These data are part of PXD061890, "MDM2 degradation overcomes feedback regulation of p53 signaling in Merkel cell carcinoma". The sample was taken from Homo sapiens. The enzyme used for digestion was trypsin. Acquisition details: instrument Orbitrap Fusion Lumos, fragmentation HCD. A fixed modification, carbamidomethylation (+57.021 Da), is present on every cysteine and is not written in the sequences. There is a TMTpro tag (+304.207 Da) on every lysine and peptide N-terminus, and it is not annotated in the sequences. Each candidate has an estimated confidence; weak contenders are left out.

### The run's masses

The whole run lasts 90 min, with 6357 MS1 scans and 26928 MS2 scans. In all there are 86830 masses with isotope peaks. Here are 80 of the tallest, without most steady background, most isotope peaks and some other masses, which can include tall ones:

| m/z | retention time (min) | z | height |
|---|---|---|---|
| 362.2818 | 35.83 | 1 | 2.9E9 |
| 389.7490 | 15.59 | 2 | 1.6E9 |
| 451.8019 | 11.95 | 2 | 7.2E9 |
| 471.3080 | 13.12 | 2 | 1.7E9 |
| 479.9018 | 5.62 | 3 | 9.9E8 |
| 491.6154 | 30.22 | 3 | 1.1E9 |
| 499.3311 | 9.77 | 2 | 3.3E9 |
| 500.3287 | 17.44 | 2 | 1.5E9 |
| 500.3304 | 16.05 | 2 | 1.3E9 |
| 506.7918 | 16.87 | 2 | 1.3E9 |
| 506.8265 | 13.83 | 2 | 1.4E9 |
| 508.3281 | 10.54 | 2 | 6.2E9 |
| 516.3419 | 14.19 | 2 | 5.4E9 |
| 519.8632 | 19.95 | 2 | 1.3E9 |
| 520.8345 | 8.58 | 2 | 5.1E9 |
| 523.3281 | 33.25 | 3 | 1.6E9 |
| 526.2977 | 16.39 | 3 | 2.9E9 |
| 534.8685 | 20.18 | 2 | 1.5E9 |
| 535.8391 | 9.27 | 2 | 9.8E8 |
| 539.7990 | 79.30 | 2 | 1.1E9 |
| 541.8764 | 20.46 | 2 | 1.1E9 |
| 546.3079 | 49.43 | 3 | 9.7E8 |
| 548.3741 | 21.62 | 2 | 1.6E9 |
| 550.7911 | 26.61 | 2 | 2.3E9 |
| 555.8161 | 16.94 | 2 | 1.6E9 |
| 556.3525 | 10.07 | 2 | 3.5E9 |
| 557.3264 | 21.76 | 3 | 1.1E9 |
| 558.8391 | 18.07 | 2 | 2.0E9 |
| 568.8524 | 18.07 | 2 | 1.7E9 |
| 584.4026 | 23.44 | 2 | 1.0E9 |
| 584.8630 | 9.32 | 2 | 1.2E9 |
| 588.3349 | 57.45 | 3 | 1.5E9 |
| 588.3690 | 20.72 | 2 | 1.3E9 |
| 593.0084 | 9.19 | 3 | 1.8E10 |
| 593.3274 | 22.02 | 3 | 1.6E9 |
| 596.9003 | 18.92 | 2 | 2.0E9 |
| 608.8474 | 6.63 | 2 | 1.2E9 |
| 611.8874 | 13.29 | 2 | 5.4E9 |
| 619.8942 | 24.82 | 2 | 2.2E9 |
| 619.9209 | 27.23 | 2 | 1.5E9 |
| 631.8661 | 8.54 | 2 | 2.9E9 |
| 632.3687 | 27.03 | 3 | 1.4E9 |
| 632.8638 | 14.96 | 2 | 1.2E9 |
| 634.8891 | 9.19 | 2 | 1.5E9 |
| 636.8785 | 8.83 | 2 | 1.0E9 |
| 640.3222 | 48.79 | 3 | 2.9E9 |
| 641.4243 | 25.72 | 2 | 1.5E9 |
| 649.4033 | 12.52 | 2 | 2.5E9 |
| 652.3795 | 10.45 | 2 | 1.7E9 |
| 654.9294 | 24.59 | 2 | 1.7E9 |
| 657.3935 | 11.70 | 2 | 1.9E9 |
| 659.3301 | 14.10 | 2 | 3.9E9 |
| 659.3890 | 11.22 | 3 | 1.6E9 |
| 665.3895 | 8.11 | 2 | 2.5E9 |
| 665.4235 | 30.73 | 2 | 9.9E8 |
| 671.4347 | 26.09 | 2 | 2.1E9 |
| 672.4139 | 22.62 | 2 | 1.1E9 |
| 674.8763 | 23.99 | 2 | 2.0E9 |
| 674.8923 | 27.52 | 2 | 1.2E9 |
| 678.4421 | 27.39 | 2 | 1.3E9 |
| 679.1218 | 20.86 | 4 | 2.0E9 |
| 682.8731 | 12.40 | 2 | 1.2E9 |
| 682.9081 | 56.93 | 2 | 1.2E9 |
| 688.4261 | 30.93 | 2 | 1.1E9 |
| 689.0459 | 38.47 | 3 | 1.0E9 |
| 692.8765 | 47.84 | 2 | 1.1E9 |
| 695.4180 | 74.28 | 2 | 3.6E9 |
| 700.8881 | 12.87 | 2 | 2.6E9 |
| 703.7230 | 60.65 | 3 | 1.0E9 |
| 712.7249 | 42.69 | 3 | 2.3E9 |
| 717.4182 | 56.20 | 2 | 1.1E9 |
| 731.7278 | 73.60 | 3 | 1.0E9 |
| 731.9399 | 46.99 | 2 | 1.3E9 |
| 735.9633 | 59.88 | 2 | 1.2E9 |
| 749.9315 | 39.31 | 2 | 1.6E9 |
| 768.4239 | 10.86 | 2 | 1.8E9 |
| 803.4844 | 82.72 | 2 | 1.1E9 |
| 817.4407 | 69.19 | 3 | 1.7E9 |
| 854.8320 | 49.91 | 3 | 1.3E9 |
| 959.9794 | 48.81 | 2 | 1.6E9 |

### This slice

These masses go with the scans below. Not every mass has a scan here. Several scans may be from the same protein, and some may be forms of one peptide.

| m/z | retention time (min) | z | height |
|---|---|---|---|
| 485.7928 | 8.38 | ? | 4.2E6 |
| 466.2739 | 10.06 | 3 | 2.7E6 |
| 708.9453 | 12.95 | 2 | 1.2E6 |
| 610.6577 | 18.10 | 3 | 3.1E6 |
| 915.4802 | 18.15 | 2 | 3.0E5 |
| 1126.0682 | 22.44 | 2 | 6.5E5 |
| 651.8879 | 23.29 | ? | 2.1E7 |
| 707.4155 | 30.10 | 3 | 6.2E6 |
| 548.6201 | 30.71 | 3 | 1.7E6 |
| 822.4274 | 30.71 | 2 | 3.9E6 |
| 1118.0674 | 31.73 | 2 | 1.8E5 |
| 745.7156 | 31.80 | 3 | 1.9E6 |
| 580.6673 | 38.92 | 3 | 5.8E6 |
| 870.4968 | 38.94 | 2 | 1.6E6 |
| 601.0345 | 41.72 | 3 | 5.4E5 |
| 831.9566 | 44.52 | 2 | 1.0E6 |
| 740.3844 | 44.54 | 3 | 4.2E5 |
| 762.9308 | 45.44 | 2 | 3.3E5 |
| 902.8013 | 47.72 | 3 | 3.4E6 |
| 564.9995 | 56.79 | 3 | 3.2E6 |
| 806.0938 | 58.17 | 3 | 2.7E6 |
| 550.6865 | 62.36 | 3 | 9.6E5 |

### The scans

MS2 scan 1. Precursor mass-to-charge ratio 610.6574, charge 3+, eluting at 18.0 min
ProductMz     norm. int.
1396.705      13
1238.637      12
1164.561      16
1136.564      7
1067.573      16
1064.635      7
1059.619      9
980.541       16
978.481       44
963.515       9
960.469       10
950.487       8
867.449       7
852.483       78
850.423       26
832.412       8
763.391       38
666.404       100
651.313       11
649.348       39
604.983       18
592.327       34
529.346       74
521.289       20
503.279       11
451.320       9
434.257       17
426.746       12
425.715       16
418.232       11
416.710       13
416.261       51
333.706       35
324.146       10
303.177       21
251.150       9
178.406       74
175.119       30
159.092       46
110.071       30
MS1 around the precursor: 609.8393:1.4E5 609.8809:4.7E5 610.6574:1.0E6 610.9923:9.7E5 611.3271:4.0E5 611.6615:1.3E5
Hits:
  ESAGNSQWHLLQR | 99%
Fragment ions:
imm. H 110.071
imm. W 159.092
y1+ 175.119
internal HL 251.150
y2+ 303.177
internal WH 324.146
y5++ 333.706
y3+ 416.261
y6-NH3++ 418.232
y6++ 426.746
b1+ 434.257
b2-H2O+ 503.279
b2+ 521.289
y4+ 529.346
b3+ 592.327
p-NH3+++ 604.983
b4+ 649.348
b9++ 651.313
y5+ 666.404
b5+ 763.391
b6-H2O+ 832.412
b6+ 850.423
y6+ 852.483
a7+ 950.487
b7-H2O+ 960.469
y7-NH3+ 963.515
b7+ 978.481
y7+ 980.541
y8+ 1067.573
a8+ 1136.564
b8+ 1164.561
y10+ 1238.637
y12+ 1396.705

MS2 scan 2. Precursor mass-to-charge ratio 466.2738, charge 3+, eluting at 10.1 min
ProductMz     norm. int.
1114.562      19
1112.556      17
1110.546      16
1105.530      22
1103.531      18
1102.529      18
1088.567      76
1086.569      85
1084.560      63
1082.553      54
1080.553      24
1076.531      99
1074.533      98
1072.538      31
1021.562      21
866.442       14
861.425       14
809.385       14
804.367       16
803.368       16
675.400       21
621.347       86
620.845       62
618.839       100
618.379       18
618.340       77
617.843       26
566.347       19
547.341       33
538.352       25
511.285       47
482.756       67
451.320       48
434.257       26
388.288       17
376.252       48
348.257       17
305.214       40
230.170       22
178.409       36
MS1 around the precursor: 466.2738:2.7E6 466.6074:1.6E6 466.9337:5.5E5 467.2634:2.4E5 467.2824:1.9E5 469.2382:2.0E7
Hits: no reliable match

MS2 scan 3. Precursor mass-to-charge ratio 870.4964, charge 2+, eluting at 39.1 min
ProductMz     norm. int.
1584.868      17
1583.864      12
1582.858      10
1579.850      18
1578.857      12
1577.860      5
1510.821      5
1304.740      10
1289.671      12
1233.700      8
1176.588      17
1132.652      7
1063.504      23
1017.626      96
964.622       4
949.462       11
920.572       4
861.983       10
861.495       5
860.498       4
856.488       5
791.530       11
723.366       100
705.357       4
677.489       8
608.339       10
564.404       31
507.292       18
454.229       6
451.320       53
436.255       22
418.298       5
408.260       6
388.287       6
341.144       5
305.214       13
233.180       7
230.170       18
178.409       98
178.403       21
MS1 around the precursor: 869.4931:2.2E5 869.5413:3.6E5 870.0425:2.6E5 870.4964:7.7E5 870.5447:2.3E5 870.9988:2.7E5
Hits:
  MATDPENIIK | 99%
Fragment ions:
intact tag 305.214
internal PEN 341.144
a1+ 408.260
b1+ 436.255
y1+ 451.320
internal PENI 454.229
b2+ 507.292
y2+ 564.404
b3+ 608.339
y3+ 677.489
b4-H2O+ 705.357
b4+ 723.366
y4+ 791.530
p-H2O++ 861.495
p-NH3++ 861.983
y5+ 920.572
b6+ 949.462
y6+ 1017.626
b7+ 1063.504
y7+ 1132.652
b8+ 1176.588
y8+ 1233.700
b9+ 1289.671
y9+ 1304.740

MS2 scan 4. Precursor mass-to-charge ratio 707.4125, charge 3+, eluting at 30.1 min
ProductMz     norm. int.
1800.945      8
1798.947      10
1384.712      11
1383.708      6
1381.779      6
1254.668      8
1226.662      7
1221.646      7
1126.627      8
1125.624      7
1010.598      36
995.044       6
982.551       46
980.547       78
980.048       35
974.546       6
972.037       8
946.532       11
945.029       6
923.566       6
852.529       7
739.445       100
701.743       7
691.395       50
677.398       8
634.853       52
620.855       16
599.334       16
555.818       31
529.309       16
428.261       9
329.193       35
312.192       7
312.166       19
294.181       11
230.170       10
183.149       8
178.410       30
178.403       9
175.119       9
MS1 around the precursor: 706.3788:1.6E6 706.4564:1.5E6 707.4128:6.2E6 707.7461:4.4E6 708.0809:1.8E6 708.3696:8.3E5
Hits:
  KEEDSAIPITVPGR | 99%
Fragment ions:
y1+ 175.119
internal PIT-H2O 294.181
y3-NH3+ 312.166
internal PIT 312.192
y3+ 329.193
y4+ 428.261
y5+ 529.309
b4++ 555.818
b5++ 599.334
b6++ 634.853
b7++ 691.395
y7+ 739.445
y8+ 852.529
y9+ 923.566
y10+ 1010.598
y11+ 1125.624
y11+ iso1 1126.627
y12+ 1254.668
b7+ 1381.779
y13+ 1383.708
y13+ iso1 1384.712

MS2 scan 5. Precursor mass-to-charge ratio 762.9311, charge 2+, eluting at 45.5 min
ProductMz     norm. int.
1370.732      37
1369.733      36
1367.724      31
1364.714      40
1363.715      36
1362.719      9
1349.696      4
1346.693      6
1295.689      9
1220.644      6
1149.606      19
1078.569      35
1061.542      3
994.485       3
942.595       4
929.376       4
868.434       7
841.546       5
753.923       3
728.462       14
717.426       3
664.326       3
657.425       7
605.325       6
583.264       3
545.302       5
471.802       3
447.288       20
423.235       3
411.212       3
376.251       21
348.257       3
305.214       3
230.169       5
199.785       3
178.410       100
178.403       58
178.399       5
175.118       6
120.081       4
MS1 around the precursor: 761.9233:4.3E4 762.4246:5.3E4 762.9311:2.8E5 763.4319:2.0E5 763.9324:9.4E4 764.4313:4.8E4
Hits:
  AAPIAITCFTR | 99%
Fragment ions:
imm. F 120.081
y1+ 175.118
intact tag 305.214
a1+ 348.257
b1+ 376.251
y3+ 423.235
b2+ 447.288
y4+ 583.264
b4+ 657.425
b5+ 728.462
p-H2O++ 753.923
b6+ 841.546
y7+ 868.434
b7+ 942.595
y9-NH3+ 1061.542
y9+ 1078.569
y10+ 1149.606

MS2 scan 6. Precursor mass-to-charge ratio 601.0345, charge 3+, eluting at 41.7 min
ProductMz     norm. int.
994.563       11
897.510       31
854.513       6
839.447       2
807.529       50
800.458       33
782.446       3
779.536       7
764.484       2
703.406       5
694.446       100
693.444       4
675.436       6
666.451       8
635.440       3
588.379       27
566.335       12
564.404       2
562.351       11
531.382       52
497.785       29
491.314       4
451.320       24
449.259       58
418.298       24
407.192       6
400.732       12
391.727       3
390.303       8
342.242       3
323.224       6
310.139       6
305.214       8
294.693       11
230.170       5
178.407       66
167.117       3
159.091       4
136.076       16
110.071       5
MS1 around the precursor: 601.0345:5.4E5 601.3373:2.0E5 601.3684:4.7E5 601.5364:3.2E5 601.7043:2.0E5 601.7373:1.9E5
Hits:
  IIYIPPPDHK | 99%
Fragment ions:
imm. H 110.071
imm. Y 136.076
y2++ 294.693
intact tag 305.214
internal PPD 310.139
a1+ 390.303
y4-H2O++ 391.727
y4++ 400.732
internal PPPD 407.192
b1+ 418.298
y5++ 449.259
y1+ 451.320
y6++ 497.785
b2+ 531.382
y2+ 588.379
a3+ 666.451
b3+ 694.446
y3+ 703.406
a4+ 779.536
y4-H2O+ 782.446
y4+ 800.458
b4+ 807.529
y5+ 897.510
y6+ 994.563

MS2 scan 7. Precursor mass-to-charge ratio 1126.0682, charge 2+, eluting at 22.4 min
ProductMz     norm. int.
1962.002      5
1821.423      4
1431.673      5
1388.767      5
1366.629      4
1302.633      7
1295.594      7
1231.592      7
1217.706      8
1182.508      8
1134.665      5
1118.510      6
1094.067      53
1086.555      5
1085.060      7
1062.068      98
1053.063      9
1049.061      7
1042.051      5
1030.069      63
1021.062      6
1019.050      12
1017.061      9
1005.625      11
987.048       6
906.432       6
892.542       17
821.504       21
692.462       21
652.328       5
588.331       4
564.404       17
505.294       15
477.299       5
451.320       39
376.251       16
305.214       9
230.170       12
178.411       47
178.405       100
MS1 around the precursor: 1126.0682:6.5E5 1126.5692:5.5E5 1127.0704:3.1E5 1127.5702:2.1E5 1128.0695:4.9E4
Hits:
  AEMM[Dioxidation]GNM[Oxidation]ELAEQLK | 40%
  AEM[Dioxidation]M[Oxidation]GNMELAEQLK | 30%
  AEM[Dioxidation]MGNM[Oxidation]ELAEQLK | 20%
Localization is not certain.
Fragment ions (best match):
intact tag 305.214
b1+ 376.251
y1+ 451.320
a2+ 477.299
b2+ 505.294
y2+ 564.404
y3+ 692.462
y4+ 821.504
y5+ 892.542
y6+ 1005.625
p-CH4SO++ 1094.067
y7+ 1134.665
b8-CH4SO+ 1182.508
y8-CH4SO+ 1217.706
b9-CH4SO+ 1295.594
b10-CH4SO+ 1366.629
y10-CH4SO+ 1388.767

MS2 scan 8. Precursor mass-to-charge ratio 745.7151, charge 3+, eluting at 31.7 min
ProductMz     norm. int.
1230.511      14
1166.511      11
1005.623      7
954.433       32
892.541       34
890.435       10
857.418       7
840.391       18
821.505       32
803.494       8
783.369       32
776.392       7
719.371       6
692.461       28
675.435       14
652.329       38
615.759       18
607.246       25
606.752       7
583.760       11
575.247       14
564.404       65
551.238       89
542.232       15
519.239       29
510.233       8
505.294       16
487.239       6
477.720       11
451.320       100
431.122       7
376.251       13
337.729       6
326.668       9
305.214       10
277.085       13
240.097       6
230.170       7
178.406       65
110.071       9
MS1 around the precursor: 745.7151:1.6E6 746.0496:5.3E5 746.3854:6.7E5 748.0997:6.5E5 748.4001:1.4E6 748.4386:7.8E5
Hits:
  AEM[Oxidation]MGNM[Oxidation]ELAEQLK | 99%
Fragment ions:
internal EM[Oxidation] 277.085
intact tag 305.214
b1+ 376.251
y1+ 451.320
b2+ 505.294
y2+ 564.404
b3+ 652.329
y3-NH3+ 675.435
y3+ 692.461
b4-CH4SO+ 719.371
b5-CH4SO+ 776.392
b4+ 783.369
y4-H2O+ 803.494
y4+ 821.505
b5+ 840.391
y12-NH3++ 857.418
b6-CH4SO+ 890.435
y5+ 892.541
b6+ 954.433
y6+ 1005.623
b8-CH4SO+ 1166.511
b8+ 1230.511

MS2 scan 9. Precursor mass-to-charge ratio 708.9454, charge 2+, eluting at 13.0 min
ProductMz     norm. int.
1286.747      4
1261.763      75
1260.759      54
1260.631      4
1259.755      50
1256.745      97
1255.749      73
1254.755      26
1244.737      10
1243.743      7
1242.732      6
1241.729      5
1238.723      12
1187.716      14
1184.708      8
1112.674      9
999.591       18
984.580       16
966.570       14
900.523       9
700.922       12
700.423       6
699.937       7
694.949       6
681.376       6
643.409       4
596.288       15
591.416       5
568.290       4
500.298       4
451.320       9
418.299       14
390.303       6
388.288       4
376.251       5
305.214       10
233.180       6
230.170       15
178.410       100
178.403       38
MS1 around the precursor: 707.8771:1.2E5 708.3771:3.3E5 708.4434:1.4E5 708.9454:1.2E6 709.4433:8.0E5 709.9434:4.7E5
Hits:
  IPAGSVHK | 25%
Fragment ions:
intact tag 305.214
a1+ 390.303
b1+ 418.299
y1+ 451.320
y7++ 500.298
b4+ 643.409
p-H2O++ 699.937
b7+ 966.570
y7+ 999.591

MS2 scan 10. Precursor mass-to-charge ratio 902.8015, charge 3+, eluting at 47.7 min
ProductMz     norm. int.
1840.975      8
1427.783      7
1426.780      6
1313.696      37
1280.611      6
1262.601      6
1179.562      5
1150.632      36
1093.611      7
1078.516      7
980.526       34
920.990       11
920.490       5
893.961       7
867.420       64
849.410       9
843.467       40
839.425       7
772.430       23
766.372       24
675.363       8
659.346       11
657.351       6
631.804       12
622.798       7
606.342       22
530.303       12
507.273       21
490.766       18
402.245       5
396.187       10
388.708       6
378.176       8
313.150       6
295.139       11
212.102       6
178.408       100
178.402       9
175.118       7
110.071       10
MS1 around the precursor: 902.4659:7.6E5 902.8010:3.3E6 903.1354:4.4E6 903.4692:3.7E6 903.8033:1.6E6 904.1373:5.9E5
Hits:
  SDVCTPGGTTIYGLHALEQGGLR | 99%
Fragment ions:
imm. H 110.071
y1+ 175.118
internal PGG 212.102
internal TPGG 313.150
y4+ 402.245
y9++ 490.766
b2+ 507.273
y5+ 530.303
b3+ 606.342
y12++ 657.351
y6+ 659.346
b4+ 766.372
y7+ 772.430
a5+ 839.425
y8+ 843.467
b5-H2O+ 849.410
b5+ 867.420
y18++ 920.490
y18++ iso1 920.990
y9+ 980.526
b8+ 1078.516
y10+ 1093.611
y11+ 1150.632
b9+ 1179.562
b10-H2O+ 1262.601
b10+ 1280.611
y12+ 1313.696
y13+ 1426.780
y13+ iso1 1427.783

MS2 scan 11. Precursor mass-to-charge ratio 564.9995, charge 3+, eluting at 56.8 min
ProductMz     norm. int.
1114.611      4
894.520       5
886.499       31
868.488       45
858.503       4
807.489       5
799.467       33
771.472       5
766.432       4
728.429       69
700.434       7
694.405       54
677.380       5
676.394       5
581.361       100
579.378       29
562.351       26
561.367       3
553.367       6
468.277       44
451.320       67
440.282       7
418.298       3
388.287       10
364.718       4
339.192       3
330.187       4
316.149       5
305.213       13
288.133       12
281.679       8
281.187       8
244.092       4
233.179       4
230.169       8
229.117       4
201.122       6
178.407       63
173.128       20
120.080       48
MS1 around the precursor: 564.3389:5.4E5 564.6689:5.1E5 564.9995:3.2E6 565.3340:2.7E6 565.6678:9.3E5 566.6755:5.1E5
Hits:
  YIFASLDQK | 99%
Fragment ions:
imm. F 120.080
internal SL-CO 173.128
internal SL 201.122
internal LD 229.117
internal DQ 244.092
y2-NH3++ 281.679
intact tag 305.213
internal SLD 316.149
y3-NH3++ 339.192
a1+ 440.282
y1+ 451.320
b1+ 468.277
a2+ 553.367
y2-H2O+ 561.367
y2-NH3+ 562.351
y2+ 579.378
b2+ 581.361
y3-H2O+ 676.394
y3-NH3+ 677.380
y3+ 694.405
a3+ 700.434
b3+ 728.429
a4+ 771.472
b4+ 799.467
y4+ 807.489
a5+ 858.503
b5-H2O+ 868.488
b5+ 886.499
y5+ 894.520
b7+ 1114.611

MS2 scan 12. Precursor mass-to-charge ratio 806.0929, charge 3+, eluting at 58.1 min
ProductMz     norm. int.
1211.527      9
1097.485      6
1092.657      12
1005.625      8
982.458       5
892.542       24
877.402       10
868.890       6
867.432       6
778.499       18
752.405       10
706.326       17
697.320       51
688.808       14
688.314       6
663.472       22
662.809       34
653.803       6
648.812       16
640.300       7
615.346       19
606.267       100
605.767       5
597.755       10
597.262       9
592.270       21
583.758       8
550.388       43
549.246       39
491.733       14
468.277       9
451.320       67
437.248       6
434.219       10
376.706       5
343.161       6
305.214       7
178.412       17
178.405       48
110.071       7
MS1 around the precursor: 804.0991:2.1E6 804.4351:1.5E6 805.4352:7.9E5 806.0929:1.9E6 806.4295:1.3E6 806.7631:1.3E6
Hits:
  YFHDDDNLSLNDLVK | 99%
Fragment ions:
imm. H 110.071
intact tag 305.214
internal DNL 343.161
b3++ 376.706
b4++ 434.219
y1+ 451.320
b1+ 468.277
b5++ 491.733
b6++ 549.246
y2+ 550.388
b7-H2O++ 597.262
b7-NH3++ 597.755
b7++ 606.267
b2+ 615.346
b8-H2O++ 653.803
b8++ 662.809
y3+ 663.472
b9-H2O++ 697.320
b9++ 706.326
b3+ 752.405
y4+ 778.499
b4+ 867.432
b12-NH3++ 868.890
b12++ 877.402
y5+ 892.542
b5+ 982.458
y6+ 1005.625
y7+ 1092.657
b6+ 1097.485
b7+ 1211.527

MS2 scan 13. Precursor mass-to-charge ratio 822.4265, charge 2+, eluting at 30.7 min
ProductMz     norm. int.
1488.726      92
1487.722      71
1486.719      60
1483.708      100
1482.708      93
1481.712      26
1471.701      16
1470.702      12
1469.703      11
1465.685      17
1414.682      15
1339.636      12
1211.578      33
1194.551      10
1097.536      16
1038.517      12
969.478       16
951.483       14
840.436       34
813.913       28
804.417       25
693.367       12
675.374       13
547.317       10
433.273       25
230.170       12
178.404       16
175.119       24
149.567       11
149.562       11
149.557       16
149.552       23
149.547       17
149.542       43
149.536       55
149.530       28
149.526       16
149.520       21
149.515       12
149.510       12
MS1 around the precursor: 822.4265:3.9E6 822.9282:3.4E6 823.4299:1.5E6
Hits:
  QNQEFSFGNLR | 99%
Fragment ions:
y1+ 175.119
b1+ 433.273
b2+ 547.317
b3+ 675.374
y6+ 693.367
b4+ 804.417
p-NH3++ 813.913
y7+ 840.436
b5+ 951.483
y8+ 969.478
b6+ 1038.517
y9+ 1097.536
y10-NH3+ 1194.551
y10+ 1211.578

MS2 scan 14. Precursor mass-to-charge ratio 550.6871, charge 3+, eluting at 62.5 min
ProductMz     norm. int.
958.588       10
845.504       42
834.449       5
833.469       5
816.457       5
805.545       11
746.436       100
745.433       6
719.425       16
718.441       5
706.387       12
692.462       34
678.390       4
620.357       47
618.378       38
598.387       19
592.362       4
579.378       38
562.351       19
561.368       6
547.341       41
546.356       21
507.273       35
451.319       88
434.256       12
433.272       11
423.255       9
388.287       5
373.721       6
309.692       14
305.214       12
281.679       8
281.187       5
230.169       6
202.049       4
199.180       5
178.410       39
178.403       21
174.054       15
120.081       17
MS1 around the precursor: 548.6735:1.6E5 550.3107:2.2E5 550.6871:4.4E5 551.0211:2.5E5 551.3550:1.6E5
Hits:
  ELAQVLLQK | 99%
Fragment ions:
y2-NH3++ 281.679
intact tag 305.214
b1+ 434.256
y1+ 451.319
b2+ 547.341
y2-H2O+ 561.368
y2-NH3+ 562.351
y2+ 579.378
b3+ 618.378
y3+ 692.462
a4+ 718.441
b4+ 746.436
y4+ 805.545
b5+ 845.504
b6+ 958.588

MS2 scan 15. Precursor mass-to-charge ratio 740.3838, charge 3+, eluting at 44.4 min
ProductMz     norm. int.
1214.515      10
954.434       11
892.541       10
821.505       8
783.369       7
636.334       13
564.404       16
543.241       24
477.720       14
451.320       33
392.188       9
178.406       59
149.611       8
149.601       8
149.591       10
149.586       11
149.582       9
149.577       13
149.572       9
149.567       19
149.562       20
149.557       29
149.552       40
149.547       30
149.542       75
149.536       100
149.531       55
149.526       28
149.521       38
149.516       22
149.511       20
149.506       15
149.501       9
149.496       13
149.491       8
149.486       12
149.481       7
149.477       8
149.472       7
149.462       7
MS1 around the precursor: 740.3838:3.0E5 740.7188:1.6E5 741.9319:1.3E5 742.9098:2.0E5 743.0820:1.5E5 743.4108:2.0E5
Against scan 8, this peptide measures about 15.99 Da lighter. Shared peaks include that scan's b4+, b6+, y1+, y2+, y4+ and y5+. Shifted by that mass: scan 8's b3+ to 636.334, b8+ to 1214.515.
Hits:
  AEMM[Oxidation]GNMELAEQLK | 90%
Fragment ions:
y1+ 451.320
y2+ 564.404
b3+ 636.334
b4+ 783.369
y4+ 821.505
y5+ 892.541
b6+ 954.434
b8+ 1214.515

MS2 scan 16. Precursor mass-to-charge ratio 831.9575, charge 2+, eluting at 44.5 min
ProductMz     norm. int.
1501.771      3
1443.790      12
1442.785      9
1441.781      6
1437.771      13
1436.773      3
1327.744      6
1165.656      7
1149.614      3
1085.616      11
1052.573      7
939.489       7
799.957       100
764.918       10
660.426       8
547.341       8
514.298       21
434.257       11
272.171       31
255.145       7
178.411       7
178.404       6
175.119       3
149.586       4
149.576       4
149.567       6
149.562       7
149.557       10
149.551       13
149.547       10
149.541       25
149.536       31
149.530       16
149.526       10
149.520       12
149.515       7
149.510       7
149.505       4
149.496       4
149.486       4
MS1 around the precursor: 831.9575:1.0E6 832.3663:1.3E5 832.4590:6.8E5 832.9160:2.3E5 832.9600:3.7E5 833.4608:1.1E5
Hits:
  EIIGGM[Oxidation]LDIEPR | 99%
Fragment ions:
y1+ 175.119
y2-NH3+ 255.145
y2+ 272.171
b1+ 434.257
y4+ 514.298
b2+ 547.341
b3+ 660.426
p-CH4SO++ 799.957
y9-CH4SO+ 939.489
y10-CH4SO+ 1052.573
b8-CH4SO+ 1085.616
b8+ 1149.614
y11-CH4SO+ 1165.656
b10-CH4SO+ 1327.744

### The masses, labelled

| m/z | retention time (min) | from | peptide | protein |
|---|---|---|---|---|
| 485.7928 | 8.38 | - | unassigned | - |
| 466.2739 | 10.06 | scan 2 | unassigned | - |
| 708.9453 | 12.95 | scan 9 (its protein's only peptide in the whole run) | IPAGSVHK (only a guess) | XIRP1, if the peptide is right (rests on one peptide) |
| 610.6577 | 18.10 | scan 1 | ESAGNSQWHLLQR | GGA3 |
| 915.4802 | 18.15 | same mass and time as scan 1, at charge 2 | ESAGNSQWHLLQR | GGA3 |
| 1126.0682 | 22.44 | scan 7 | AEMM[Dioxidation]GNM[Oxidation]ELAEQLK (site uncertain) | CWF19L2 |
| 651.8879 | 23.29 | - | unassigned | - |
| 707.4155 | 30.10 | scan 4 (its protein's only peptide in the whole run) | KEEDSAIPITVPGR | ARID3A (rests on one peptide) |
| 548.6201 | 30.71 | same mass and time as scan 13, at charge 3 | QNQEFSFGNLR | CWF19L2 |
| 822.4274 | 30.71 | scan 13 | QNQEFSFGNLR | CWF19L2 |
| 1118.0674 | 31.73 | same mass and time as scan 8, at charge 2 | AEM[Oxidation]MGNM[Oxidation]ELAEQLK | CWF19L2 |
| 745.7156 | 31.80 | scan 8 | AEM[Oxidation]MGNM[Oxidation]ELAEQLK | CWF19L2 |
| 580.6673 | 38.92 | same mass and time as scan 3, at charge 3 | MATDPENIIK | SYP |
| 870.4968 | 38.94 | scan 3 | MATDPENIIK | SYP |
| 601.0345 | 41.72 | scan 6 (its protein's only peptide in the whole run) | IIYIPPPDHK | AFG2B (rests on one peptide) |
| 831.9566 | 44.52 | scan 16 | EIIGGM[Oxidation]LDIEPR | CWF19L2 |
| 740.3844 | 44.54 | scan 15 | AEMM[Oxidation]GNMELAEQLK | CWF19L2 |
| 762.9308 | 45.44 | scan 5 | AAPIAITCFTR | COCH |
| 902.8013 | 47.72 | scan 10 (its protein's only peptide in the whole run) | SDVCTPGGTTIYGLHALEQGGLR | PYCR3 (rests on one peptide) |
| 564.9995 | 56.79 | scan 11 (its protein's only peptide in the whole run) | YIFASLDQK | AKAP13 (rests on one peptide) |
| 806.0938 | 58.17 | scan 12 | YFHDDDNLSLNDLVK | CWF19L2 |
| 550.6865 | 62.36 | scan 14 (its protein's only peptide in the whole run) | ELAQVLLQK | MMAA (rests on one peptide) |

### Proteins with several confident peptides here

- Scans 7, 8, 12, 13, 15 and 16: 4 peptides of CWF19-like protein 2 (CWF19L2, Q2TBE0). These scans cover residues 355-365, 503-516, 590-604 and 848-859 of its 894 residues.